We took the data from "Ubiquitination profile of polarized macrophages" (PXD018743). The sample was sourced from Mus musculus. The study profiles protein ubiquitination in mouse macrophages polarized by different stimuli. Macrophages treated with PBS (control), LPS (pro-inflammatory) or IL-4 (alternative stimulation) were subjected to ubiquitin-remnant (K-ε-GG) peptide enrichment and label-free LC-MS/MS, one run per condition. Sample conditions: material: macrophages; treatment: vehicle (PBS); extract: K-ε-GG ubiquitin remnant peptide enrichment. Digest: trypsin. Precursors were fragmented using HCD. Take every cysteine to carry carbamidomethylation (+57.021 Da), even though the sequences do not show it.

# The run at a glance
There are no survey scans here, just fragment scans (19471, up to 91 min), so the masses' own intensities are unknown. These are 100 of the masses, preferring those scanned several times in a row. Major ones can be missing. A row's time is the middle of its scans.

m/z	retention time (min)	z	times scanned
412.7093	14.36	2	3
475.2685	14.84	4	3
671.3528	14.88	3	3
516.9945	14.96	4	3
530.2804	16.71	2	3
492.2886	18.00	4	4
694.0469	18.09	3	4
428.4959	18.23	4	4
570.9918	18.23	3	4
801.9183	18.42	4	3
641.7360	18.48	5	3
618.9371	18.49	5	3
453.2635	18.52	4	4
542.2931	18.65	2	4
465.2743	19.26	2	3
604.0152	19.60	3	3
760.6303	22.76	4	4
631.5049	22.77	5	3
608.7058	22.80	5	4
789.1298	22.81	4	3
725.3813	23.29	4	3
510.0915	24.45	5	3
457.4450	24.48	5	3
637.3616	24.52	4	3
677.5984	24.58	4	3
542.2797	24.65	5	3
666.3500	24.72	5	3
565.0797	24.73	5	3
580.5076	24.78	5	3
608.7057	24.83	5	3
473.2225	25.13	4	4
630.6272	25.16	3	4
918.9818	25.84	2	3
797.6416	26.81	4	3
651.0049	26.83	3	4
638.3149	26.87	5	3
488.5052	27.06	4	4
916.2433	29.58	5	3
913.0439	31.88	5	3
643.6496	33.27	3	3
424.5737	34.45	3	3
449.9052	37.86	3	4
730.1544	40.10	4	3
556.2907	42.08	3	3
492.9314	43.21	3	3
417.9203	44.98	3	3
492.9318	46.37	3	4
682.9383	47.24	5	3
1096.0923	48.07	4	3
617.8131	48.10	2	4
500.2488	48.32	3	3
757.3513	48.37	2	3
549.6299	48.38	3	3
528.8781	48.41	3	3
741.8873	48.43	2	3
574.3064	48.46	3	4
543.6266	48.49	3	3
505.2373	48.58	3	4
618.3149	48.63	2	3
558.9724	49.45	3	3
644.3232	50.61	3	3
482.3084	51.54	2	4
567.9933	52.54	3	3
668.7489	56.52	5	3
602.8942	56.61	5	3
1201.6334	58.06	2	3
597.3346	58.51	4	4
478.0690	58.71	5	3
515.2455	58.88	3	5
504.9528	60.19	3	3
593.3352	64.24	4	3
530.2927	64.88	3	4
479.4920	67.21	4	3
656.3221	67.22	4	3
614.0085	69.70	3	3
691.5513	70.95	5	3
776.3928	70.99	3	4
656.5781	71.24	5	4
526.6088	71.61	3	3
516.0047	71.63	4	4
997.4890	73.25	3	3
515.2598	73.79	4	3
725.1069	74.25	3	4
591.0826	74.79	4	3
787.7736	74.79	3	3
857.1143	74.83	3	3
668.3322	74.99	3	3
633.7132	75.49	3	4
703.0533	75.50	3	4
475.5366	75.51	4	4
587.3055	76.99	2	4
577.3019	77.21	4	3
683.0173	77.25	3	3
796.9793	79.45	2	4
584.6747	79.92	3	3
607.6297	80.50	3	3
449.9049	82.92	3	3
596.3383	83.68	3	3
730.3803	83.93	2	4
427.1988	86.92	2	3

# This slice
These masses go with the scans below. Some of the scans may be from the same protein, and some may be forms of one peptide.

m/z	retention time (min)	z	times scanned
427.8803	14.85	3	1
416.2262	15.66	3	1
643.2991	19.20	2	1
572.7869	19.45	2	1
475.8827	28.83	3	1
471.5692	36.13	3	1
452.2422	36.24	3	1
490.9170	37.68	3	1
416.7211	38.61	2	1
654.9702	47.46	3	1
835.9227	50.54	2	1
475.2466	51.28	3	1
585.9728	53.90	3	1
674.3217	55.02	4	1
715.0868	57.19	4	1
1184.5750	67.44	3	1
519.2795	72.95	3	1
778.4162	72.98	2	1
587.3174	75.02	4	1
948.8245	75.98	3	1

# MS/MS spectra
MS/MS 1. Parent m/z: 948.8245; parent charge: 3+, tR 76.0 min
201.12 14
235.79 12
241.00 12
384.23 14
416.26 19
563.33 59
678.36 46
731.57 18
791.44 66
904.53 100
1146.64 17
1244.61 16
Fragment assignments: 416.26 (y4); 563.33 (y5); 678.36 (y6); 791.44 (y7); 904.53 (y8); 1244.61 (y21^2+); 201.12 (a2)
Peptide matches:
  DLKPSNLAVNEDCELK[GG]ILDFGLAR | 75%
  DLK[GG]PSNLAVNEDCELKILDFGLAR | 15%
Same sequence; the site is what is uncertain.

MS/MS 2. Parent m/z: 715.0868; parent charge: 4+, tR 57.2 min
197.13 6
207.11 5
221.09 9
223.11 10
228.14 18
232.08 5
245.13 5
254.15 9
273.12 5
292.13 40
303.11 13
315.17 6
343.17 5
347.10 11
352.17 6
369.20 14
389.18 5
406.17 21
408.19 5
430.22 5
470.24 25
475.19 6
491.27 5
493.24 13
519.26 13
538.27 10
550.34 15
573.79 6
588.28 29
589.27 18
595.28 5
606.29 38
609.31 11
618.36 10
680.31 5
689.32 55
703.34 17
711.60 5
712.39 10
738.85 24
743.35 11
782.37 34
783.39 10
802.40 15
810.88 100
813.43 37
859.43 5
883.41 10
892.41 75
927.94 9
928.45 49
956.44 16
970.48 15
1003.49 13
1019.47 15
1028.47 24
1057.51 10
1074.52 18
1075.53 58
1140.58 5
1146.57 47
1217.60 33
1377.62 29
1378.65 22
Fragment assignments: 369.20 (y3); 470.24 (y4); 712.39 (y5); 813.43 (y6); 928.45 (y7); 1075.53 (y8); 538.27 (y8^2+); 1146.57 (y9); 573.79 (y9^2+); 1217.60 (y10); 609.31 (y10^2+); 1377.62 (y11); 689.32 (y11^2+); 738.85 (y12^2+); 782.37 (y13^2+); 810.88 (y14^2+); 892.41 (y15^2+); 595.28 (y15^3+); 927.94 (y16^2+); 956.44 (y17^2+); 1028.47 (y19^2+); 292.13 (b2); 406.17 (b3); 519.26 (b4); 606.29 (b5); 703.34 (b6); 802.40 (b7); 859.43 (b8); 1003.49 (b10); 1074.52 (b11); 352.17 (y3-17); 680.31 (y11-18^2+); 883.41 (y15-18^2+); 1019.47 (y19-18^2+); 588.28 (b5-18); 589.27 (b5-17); 491.27 (a4); 197.13 (internal PV); 221.09 (internal YG); 228.14 (internal NL); 232.08 (internal CA); 254.15 (internal PVG); 273.12 (internal GSGA); 303.11 (internal CAA); 315.17 (internal NLS)
Peptide matches:
  YQNLSPVGSGAYGSVCAAFDTK[GG]TGHR | 99%

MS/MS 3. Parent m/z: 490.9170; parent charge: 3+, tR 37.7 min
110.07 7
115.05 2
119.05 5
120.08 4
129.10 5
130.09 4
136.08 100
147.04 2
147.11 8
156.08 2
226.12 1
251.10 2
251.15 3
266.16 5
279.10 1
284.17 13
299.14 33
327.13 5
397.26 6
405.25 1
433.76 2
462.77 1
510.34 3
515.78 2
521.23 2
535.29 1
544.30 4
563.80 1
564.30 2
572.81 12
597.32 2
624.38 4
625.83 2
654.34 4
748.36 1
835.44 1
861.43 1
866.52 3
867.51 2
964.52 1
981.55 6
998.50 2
Fragment assignments: 147.11 (y1); 284.17 (y2); 397.26 (y3); 510.34 (y4); 624.38 (y5); 866.52 (y6); 433.76 (y6^2+); 981.55 (y7); 572.81 (y8^2+); 654.34 (y9^2+); 327.13 (b2); 129.10 (y1-18); 130.09 (y1-17); 266.16 (y2-18); 964.52 (y7-17); 563.80 (y8-18^2+); 564.30 (y8-17^2+); 299.14 (a2); 251.10 (internal YD-28); 251.15 (internal IH); 279.10 (internal YD); 110.07 (H immonium); 136.08 (Y immonium)
Peptide matches:
  YYYDK[GG]NIIHK | 99%

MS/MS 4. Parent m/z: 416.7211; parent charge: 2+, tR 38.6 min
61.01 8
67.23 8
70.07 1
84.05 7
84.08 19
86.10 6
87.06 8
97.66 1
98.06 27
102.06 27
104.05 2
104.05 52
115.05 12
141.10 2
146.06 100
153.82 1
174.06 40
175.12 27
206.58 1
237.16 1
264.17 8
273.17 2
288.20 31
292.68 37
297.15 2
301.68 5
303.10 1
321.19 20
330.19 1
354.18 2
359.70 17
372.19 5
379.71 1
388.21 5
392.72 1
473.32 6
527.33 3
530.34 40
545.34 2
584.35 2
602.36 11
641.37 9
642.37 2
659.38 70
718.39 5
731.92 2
Fragment assignments: 175.12 (y1); 288.20 (y2); 602.36 (y5); 301.68 (y5^2+); 659.38 (y6); 330.19 (y6^2+); 174.06 (b1); 584.35 (y5-18); 292.68 (y5-18^2+); 641.37 (y6-18); 321.19 (y6-18^2+); 146.06 (a1); 372.19 (internal GQSV); 84.05 (Q-17 immonium); 86.10 (L/I immonium); 104.05 (M immonium)
Peptide matches:
  [Acetyl]-MGQSVLR | 30%

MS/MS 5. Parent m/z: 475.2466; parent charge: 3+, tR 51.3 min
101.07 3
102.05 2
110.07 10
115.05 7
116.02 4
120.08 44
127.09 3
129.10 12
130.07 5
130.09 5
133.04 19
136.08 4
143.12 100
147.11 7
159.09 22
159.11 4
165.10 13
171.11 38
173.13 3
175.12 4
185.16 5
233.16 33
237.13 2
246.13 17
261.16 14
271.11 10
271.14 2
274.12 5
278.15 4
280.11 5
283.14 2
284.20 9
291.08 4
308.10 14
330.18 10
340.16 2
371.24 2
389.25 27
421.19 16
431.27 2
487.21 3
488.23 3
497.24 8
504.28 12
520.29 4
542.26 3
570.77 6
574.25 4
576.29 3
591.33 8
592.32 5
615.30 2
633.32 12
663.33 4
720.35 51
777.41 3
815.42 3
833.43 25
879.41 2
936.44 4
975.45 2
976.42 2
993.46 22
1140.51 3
Fragment assignments: 147.11 (y1); 389.25 (y2); 504.28 (y3); 633.32 (y4); 720.35 (y5); 833.43 (y6); 993.46 (y7); 497.24 (y7^2+); 570.77 (y8^2+); 171.11 (b2); 284.20 (b3); 431.27 (b4); 129.10 (y1-18); 130.09 (y1-17); 371.24 (y2-18); 615.30 (y4-18); 815.42 (y6-18); 975.45 (y7-18); 488.23 (y7-18^2+); 143.12 (a2); 233.16 (internal LF-28); 246.13 (internal CL-28); 261.16 (internal LF); 274.12 (internal CL); 280.11 (internal FC-28); 308.10 (internal FC); 421.19 (internal LFC); 487.21 (internal EDK[GG]); 574.25 (internal SEDK[GG]); 102.05 (E immonium); 120.08 (F immonium); 133.04 (C(cam) immonium)
Peptide matches:
  AVLFCLSEDK[GG]K | 99%

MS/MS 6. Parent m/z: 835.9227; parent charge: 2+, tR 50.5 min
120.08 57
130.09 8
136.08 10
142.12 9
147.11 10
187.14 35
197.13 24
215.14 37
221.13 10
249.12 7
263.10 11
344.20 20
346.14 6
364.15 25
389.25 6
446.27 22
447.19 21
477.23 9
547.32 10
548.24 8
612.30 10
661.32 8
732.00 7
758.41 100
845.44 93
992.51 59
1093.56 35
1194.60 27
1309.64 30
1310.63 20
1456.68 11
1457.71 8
Fragment assignments: 147.11 (y1); 389.25 (y2); 446.27 (y3); 547.32 (y4); 758.41 (y6); 845.44 (y7); 992.51 (y8); 1093.56 (y9); 1194.60 (y10); 1309.64 (y11); 215.14 (b2); 477.23 (b4); 130.09 (y1-17); 197.13 (b2-18); 344.20 (b3-18); 661.32 (b6-18); 187.14 (a2); 221.13 (internal TF-28); 249.12 (internal TF); 263.10 (internal FD); 346.14 (internal TFD-18); 364.15 (internal TFD); 120.08 (F immonium)
Peptide matches:
  LTFDTTFSPNTGK[GG]K | 99%

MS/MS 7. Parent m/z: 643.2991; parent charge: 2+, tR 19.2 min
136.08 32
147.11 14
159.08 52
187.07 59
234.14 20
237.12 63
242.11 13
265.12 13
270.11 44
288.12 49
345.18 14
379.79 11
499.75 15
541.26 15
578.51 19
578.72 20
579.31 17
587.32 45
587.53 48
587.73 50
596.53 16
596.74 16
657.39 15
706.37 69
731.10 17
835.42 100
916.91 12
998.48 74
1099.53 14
Fragment assignments: 147.11 (y1); 234.14 (y2); 706.37 (y5); 835.42 (y6); 998.48 (y7); 499.75 (y7^2+); 1099.53 (y8); 187.07 (b2); 288.12 (b3); 345.18 (y3-18); 541.26 (y8-18^2+); 270.11 (b3-18); 159.08 (a2); 237.12 (internal TY-28); 265.12 (internal TY); 136.08 (Y immonium)
Peptide matches:
  DATYETK[GG]ESK | 99%

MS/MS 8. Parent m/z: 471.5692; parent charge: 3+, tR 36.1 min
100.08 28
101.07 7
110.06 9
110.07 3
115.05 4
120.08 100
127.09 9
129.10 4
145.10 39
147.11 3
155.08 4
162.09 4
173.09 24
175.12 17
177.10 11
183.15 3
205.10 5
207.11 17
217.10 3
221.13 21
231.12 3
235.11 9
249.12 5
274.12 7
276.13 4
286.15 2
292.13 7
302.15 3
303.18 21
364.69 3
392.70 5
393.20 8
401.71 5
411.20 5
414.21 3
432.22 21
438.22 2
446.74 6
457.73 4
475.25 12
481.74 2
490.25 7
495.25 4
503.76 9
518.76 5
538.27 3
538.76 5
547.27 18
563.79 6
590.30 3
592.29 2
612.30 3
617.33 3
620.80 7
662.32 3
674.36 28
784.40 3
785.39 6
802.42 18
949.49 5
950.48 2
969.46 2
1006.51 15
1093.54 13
Fragment assignments: 175.12 (y1); 303.18 (y2); 432.22 (y3); 674.36 (y4); 802.42 (y5); 401.71 (y5^2+); 949.49 (y6); 475.25 (y6^2+); 1006.51 (y7); 503.76 (y7^2+); 1093.54 (y8); 547.27 (y8^2+); 620.80 (y9^2+); 173.09 (b2); 286.15 (y2-17); 414.21 (y3-18); 784.40 (y5-18); 785.39 (y5-17); 392.70 (y5-18^2+); 393.20 (y5-17^2+); 495.25 (y7-17^2+); 538.76 (y8-17^2+); 612.30 (y9-17^2+); 662.32 (y10-18^2+); 155.08 (b2-18); 302.15 (b3-18); 145.10 (a2); 177.10 (internal GF-28); 205.10 (internal GF); 207.11 (internal FS-28); 217.10 (internal FS-18); 221.13 (internal TF-28); 235.11 (internal FS); 249.12 (internal TF); 274.12 (internal FSG-18); 276.13 (internal FQ); 292.13 (internal FSG); 101.07 (Q immonium); 120.08 (F immonium)
Peptide matches:
  ATFSGFQK[GG]EQR | 99%

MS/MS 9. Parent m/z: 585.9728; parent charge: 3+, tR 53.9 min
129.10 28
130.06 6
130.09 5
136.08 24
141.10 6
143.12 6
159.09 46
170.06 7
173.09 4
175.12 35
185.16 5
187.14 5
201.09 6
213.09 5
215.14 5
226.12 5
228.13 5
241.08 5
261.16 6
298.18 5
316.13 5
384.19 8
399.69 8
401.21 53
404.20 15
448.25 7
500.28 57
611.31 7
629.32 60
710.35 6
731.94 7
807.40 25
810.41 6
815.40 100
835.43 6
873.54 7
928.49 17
Fragment assignments: 175.12 (y1); 401.21 (y3); 500.28 (y4); 629.32 (y5); 815.40 (y6); 928.49 (y7); 384.19 (y3-17); 611.31 (y5-18); 399.69 (y6-17^2+); 241.08 (b2-17); 710.35 (b5-17); 810.41 (b6-18); 187.14 (internal TI-28); 215.14 (internal TI); 228.13 (internal LN); 316.13 (internal WE); 159.09 (W immonium)
Peptide matches:
  QELNK[GG]TIWEVPER | 99%

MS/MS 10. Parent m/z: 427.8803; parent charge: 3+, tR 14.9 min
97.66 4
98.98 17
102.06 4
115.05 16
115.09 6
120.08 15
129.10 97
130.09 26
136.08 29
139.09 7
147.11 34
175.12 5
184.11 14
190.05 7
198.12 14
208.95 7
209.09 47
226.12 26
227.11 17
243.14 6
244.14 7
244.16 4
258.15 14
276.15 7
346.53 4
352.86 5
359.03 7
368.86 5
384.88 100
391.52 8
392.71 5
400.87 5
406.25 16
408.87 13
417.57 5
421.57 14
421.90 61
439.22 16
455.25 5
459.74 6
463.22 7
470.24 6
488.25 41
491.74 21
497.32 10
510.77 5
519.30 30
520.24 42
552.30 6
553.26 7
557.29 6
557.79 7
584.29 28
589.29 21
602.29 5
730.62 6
Fragment assignments: 147.11 (y1); 276.15 (y2); 439.22 (y3); 553.26 (y4); 520.24 (y7^2+); 584.29 (y8^2+); 243.14 (b2); 129.10 (y1-18); 130.09 (y1-17); 258.15 (y2-18); 488.25 (y7-64^2+); 552.30 (y8-64^2+); 226.12 (b2-17); 102.06 (E immonium); 136.08 (Y immonium)
Peptide matches:
  NKPK[GG]M[Oxidation]NYEK | 98%

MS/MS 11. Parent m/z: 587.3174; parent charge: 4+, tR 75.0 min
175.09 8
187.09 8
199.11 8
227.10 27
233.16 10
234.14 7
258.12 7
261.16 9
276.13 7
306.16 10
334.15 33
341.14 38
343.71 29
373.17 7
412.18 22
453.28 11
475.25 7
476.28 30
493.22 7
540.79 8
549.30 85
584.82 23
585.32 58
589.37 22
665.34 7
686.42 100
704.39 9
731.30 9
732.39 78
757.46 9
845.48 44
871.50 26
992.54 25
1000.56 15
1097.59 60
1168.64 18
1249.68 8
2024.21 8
Fragment assignments: 234.14 (y2); 476.28 (y3); 589.37 (y4); 686.42 (y5); 343.71 (y5^2+); 757.46 (y6); 871.50 (y7); 1097.59 (y9); 549.30 (y9^2+); 1168.64 (y10); 584.82 (y10^2+); 373.17 (b3); 187.09 (b3^2+); 585.32 (b5); 732.39 (b6); 845.48 (b7); 992.54 (b8); 540.79 (y9-17^2+); 665.34 (b11-17^2+); 704.39 (a6); 199.11 (internal PE-28); 227.10 (internal PE); 233.16 (internal FI-28); 258.12 (internal WA); 261.16 (internal FI); 306.16 (internal FW-28); 334.15 (internal FW); 341.14 (internal PEN); 412.18 (internal APEN); 453.28 (internal PLK[GG]); 475.25 (internal DLVF)
Peptide matches:
  KEDLVFIFWAPENAPLK[GG]SK | 99%

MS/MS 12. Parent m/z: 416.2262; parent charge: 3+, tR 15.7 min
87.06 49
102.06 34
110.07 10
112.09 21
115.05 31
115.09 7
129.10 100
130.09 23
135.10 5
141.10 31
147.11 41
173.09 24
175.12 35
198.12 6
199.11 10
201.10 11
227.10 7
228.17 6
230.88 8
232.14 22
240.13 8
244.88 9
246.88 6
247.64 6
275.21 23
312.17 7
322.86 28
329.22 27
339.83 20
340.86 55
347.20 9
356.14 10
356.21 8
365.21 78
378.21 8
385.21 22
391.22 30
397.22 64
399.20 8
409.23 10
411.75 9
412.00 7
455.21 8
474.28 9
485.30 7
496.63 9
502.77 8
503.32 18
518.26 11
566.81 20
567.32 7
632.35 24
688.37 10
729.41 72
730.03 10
Fragment assignments: 147.11 (y1); 275.21 (y2); 503.32 (y4); 632.35 (y5); 729.41 (y6); 365.21 (y6^2+); 502.77 (y9^2+); 518.26 (b4); 129.10 (y1-18); 130.09 (y1-17); 485.30 (y4-18); 356.21 (y6-18^2+); 312.17 (b2-18); 399.20 (b3-18); 356.14 (internal PEE); 455.21 (internal PEEV); 102.06 (E immonium)
Peptide matches:
  K[GG]SSTPEEVKK | 99%

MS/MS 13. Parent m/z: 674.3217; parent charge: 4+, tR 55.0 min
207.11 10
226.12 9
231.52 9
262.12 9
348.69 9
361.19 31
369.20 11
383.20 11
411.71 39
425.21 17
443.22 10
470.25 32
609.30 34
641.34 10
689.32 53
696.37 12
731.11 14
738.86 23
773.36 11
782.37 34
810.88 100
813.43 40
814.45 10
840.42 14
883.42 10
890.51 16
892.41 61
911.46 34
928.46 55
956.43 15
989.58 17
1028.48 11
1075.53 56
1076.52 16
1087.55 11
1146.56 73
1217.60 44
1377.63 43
Relative to scan 2, this peptide measures about 163.06 Da lighter. The peaks in common include that scan's y10^2+, y11, y11^2+, y12^2+, y13^2+, y14^2+, y15^2+ and y17^2+. Shifted by that mass: that scan's b5 to 443.22 (b4 here), b8 to 696.37 (b7 here), b10 to 840.42 (b9 here), b11 to 911.46 (b10 here).
Fragment assignments: 369.20 (y3); 470.25 (y4); 813.43 (y6); 928.46 (y7); 1075.53 (y8); 1146.56 (y9); 1217.60 (y10); 609.30 (y10^2+); 1377.63 (y11); 689.32 (y11^2+); 738.86 (y12^2+); 782.37 (y13^2+); 810.88 (y14^2+); 892.41 (y15^2+); 956.43 (y17^2+); 443.22 (b4); 696.37 (b7); 840.42 (b9); 911.46 (b10); 773.36 (y13-18^2+); 425.21 (b4-18)
Peptide matches:
  QNLSPVGSGAYGSVCAAFDTK[GG]TGHR | 99%

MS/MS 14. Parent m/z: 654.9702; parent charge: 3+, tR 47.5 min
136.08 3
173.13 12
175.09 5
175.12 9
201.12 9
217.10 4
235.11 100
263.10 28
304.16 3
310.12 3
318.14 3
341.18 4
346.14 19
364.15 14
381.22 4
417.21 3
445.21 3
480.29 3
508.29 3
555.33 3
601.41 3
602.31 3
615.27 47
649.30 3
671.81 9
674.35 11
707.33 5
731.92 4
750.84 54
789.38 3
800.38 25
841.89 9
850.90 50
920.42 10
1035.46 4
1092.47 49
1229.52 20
Fragment assignments: 175.12 (y1); 304.16 (y2); 674.35 (y4); 789.38 (y5); 920.42 (y6); 1035.46 (y7); 1092.47 (y8); 1229.52 (y9); 615.27 (y9^2+); 671.81 (y10^2+); 707.33 (y11^2+); 750.84 (y12^2+); 800.38 (y13^2+); 850.90 (y14^2+); 263.10 (b2); 364.15 (b3); 841.89 (y14-18^2+); 346.14 (b3-18); 445.21 (b4-18); 235.11 (a2); 173.13 (internal TV-28); 201.12 (internal TV); 310.12 (internal HGD)
Peptide matches:
  DFTVSALHGDMDQK[GG]ER | 99%

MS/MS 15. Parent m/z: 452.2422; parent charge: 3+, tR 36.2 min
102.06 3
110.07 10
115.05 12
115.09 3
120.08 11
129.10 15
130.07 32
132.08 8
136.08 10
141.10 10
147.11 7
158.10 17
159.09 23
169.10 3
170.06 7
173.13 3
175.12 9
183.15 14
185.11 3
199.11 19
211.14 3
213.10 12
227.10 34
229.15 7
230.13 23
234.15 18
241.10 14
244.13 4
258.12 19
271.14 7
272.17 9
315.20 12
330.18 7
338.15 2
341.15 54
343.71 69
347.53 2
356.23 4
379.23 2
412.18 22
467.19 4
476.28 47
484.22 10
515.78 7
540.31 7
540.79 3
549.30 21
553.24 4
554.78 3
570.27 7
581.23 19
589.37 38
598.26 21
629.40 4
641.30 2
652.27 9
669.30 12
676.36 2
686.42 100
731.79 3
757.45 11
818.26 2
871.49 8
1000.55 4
Relative to scan 11, this peptide measures about 991.54 Da lighter. The peaks in common include scan 11's y2, y3, y4, y5, y5^2+, y6, y7 and y9^2+.
Fragment assignments: 147.11 (y1); 234.15 (y2); 476.28 (y3); 589.37 (y4); 686.42 (y5); 343.71 (y5^2+); 757.45 (y6); 379.23 (y6^2+); 871.49 (y7); 1000.55 (y8); 549.30 (y9^2+); 258.12 (b2); 484.22 (b4); 598.26 (b5); 669.30 (b6); 129.10 (y1-18); 540.79 (y9-17^2+); 581.23 (b5-17); 652.27 (b6-17); 230.13 (a2); 570.27 (a5); 641.30 (a6); 141.10 (internal AP-28); 169.10 (internal AP); 183.15 (internal PL-28); 199.11 (internal PE-28); 211.14 (internal PL); 227.10 (internal PE); 330.18 (internal K[GG]S); 341.15 (internal PEN); 356.23 (internal LK[GG]); 412.18 (internal APEN); 540.31 (internal PLK[GG]S); 102.06 (E immonium); 159.09 (W immonium)
Peptide matches:
  WAPENAPLK[GG]SK | 99%

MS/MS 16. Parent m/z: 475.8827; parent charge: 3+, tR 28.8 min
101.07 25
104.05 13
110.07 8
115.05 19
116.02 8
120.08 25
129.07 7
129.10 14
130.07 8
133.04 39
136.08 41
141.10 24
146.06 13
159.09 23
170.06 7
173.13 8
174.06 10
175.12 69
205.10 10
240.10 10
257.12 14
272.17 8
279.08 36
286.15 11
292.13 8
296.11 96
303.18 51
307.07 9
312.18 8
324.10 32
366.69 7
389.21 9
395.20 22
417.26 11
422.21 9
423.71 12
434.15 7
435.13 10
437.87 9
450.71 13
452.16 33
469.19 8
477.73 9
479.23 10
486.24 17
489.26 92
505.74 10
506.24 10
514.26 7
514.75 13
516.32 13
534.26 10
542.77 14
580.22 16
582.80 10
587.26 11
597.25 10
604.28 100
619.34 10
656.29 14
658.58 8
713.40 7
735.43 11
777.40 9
Fragment assignments: 175.12 (y1); 303.18 (y2); 489.26 (y3); 604.28 (y4); 423.71 (y5^2+); 324.10 (b2); 452.16 (b3); 580.22 (b4); 286.15 (y2-17); 587.26 (y4-17); 479.23 (y6-17^2+); 542.77 (y7-18^2+); 434.15 (b3-18); 435.13 (b3-17); 133.04 (a1); 296.11 (a2); 257.12 (internal QQ); 292.13 (internal YQ); 101.07 (Q immonium); 136.08 (Y immonium); 159.09 (W immonium)
Peptide matches:
  CYQQK[GG]DWQR | 99%

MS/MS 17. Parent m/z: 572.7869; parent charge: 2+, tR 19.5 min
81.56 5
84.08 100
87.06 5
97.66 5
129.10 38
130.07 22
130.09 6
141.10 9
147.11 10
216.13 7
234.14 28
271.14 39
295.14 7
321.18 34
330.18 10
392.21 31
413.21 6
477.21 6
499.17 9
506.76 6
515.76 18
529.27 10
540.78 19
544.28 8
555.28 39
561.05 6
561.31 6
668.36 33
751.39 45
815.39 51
Fragment assignments: 147.11 (y1); 234.14 (y2); 321.18 (y3); 392.21 (y4); 555.28 (y5); 668.36 (y6); 815.39 (y7); 529.27 (y8^2+); 330.18 (b2); 477.21 (b3); 129.10 (y1-18); 130.09 (y1-17); 216.13 (y2-18); 751.39 (y7-64); 413.21 (b3-64); 540.78 (precursor-64^2+); 84.08 (K-17 immonium)
Peptide matches:
  SK[GG]M[Oxidation]IYASSK | 99%

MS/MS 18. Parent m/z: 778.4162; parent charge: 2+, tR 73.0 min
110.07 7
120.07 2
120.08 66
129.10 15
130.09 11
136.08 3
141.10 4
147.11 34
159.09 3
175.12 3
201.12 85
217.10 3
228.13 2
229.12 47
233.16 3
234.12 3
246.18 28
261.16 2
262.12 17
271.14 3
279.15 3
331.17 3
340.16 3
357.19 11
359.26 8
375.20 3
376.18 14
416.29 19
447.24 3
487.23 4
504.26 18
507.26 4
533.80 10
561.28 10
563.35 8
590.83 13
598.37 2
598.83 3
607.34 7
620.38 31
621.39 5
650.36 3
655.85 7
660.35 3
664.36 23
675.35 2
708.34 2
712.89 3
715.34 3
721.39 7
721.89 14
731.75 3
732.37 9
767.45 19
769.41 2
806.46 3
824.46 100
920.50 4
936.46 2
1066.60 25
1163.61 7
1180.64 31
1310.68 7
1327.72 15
Fragment assignments: 147.11 (y1); 246.18 (y2); 359.26 (y3); 416.29 (y4); 563.35 (y5); 620.38 (y6); 767.45 (y7); 824.46 (y8); 1066.60 (y9); 533.80 (y9^2+); 1180.64 (y10); 590.83 (y10^2+); 1327.72 (y11); 664.36 (y11^2+); 229.12 (b2); 376.18 (b3); 732.37 (b5); 936.46 (b7); 129.10 (y1-18); 130.09 (y1-17); 1163.61 (y10-17); 655.85 (y11-17^2+); 715.34 (b5-17); 201.12 (a2); 769.41 (precursor-18^2+); 233.16 (internal IF-28); 234.12 (internal FN-28); 261.16 (internal IF); 262.12 (internal FN); 357.19 (internal NK[GG]); 375.20 (internal IFN); 447.24 (internal K[GG]GF); 504.26 (internal FNK[GG]); 120.08 (F immonium)
Peptide matches:
  DIFNK[GG]GFGFGLVK | 99%

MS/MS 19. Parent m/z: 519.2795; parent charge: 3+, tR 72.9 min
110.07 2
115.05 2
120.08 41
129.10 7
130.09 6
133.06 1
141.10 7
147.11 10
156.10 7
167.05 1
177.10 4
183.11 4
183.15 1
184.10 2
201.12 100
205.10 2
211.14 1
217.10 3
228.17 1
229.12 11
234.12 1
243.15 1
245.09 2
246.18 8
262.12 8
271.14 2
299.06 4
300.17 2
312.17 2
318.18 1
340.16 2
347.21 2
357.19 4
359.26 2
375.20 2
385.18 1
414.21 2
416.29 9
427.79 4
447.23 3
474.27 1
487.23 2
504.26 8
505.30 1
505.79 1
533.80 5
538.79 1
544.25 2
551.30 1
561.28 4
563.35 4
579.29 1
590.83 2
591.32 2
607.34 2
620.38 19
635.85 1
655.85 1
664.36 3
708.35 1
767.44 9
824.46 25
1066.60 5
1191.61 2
Same neutral mass as scan 18, in a different charge state and at about the same time. The peaks in common include scan 18's y5, y6, y7, y8, y9, y9^2+, y10^2+ and y11^2+.
Fragment assignments: 147.11 (y1); 246.18 (y2); 359.26 (y3); 416.29 (y4); 563.35 (y5); 620.38 (y6); 767.44 (y7); 824.46 (y8); 1066.60 (y9); 533.80 (y9^2+); 590.83 (y10^2+); 664.36 (y11^2+); 229.12 (b2); 129.10 (y1-18); 130.09 (y1-17); 228.17 (y2-18); 655.85 (y11-17^2+); 201.12 (a2); 177.10 (internal GF-28); 205.10 (internal GF); 234.12 (internal FN-28); 262.12 (internal FN); 300.17 (internal K[GG]G); 318.18 (internal FGL); 357.19 (internal NK[GG]); 375.20 (internal IFN); 414.21 (internal NK[GG]G); 447.23 (internal K[GG]GF); 504.26 (internal FNK[GG]); 561.28 (internal FNK[GG]G); 120.08 (F immonium)
Peptide matches:
  DIFNK[GG]GFGFGLVK | 99%

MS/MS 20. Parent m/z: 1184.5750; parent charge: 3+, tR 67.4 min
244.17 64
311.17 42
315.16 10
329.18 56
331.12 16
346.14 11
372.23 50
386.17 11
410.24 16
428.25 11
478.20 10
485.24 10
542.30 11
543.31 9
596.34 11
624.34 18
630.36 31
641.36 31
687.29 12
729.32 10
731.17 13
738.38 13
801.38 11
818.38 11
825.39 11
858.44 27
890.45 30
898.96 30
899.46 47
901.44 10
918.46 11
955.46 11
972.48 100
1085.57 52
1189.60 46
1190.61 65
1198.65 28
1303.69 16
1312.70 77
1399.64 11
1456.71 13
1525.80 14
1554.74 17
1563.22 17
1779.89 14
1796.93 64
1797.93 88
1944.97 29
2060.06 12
Fragment assignments: 244.17 (y2); 630.36 (y5); 858.44 (y7); 972.48 (y8); 1085.57 (y9); 1198.65 (y10); 1312.70 (y11); 1525.80 (y13); 1796.93 (y16); 898.96 (y16^2+); 329.18 (b3); 428.25 (b4); 542.30 (b5); 641.36 (b6); 918.46 (b8); 955.46 (y8-17); 1779.89 (y16-17); 890.45 (y16-17^2+); 311.17 (b3-18); 410.24 (b4-18); 624.34 (b6-17); 738.38 (b7-17); 901.44 (b8-17); 315.16 (internal NTV); 331.12 (internal SQD); 386.17 (internal PSSN); 478.20 (internal SQDF); 485.24 (internal PSSNV); 899.46 (y16^2+ iso1); 1797.93 (y16 iso1)
Peptide matches:
  LNTVNVNYCSISQDFPSSNVNLLNNNSGK[GG]PK | 90%

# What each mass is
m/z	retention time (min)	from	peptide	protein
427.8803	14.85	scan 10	NKPK[GG]M[Oxidation]NYEK	Ets2 (or a close relative)
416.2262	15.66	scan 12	K[GG]SSTPEEVKK	Cfl1
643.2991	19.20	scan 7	DATYETK[GG]ESK	Cfl1 (or a close relative)
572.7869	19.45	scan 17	SK[GG]M[Oxidation]IYASSK	Cfl1 (or a close relative)
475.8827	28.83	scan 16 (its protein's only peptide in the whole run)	CYQQK[GG]DWQR	Rhbdd1 (rests on one peptide)
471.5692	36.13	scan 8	ATFSGFQK[GG]EQR	Ets2
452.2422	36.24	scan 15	WAPENAPLK[GG]SK	Cfl1
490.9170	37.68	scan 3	YYYDK[GG]NIIHK	Ets2 (or a close relative)
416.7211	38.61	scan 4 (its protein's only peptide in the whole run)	[Acetyl]-MGQSVLR (only a guess)	Gria3, if the peptide is right (rests on one peptide)
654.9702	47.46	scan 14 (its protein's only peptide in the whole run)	DFTVSALHGDMDQK[GG]ER	Eif4a2 (rests on one peptide)
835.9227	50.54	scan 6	LTFDTTFSPNTGK[GG]K	Vdac2
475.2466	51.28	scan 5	AVLFCLSEDK[GG]K	Cfl1
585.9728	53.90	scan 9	QELNK[GG]TIWEVPER	Mapk14
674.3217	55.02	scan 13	QNLSPVGSGAYGSVCAAFDTK[GG]TGHR	Mapk14
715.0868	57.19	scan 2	YQNLSPVGSGAYGSVCAAFDTK[GG]TGHR	Mapk14
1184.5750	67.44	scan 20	LNTVNVNYCSISQDFPSSNVNLLNNNSGK[GG]PK	Ets2
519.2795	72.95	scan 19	DIFNK[GG]GFGFGLVK	Vdac2
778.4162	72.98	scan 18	DIFNK[GG]GFGFGLVK	Vdac2
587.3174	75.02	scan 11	KEDLVFIFWAPENAPLK[GG]SK	Cfl1
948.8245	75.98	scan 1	DLKPSNLAVNEDCELK[GG]ILDFGLAR (site uncertain)	Mapk14

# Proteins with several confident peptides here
- Scans 1, 2, 9 and 13: 4 peptides of Mitogen-activated protein kinase 14 (Mapk14, P47811). These scans cover residues 11-49 and 150-173 of its 360 residues.
- Scans 3, 8, 10 and 20: 4 peptides of Protein C-ets-2 (Ets2, P15037). These scans cover residues 85-95, 243-273, 407-415 and 422-431 of its 468 residues. 2 of the peptides could also come from a close relative.
- Scans 5, 7, 11, 12, 15 and 17: 6 peptides of Cofilin-1 (Cfl1, P18760). These scans cover residues 22-31, 35-45 and 86-121 of its 166 residues. 2 of the peptides could also come from a close relative.
- Scans 6, 18 and 19: 2 peptides of Non-selective voltage-gated ion channel VDAC2 (Vdac2, Q60930). These scans cover residues 28-40 and 109-122 of its 295 residues.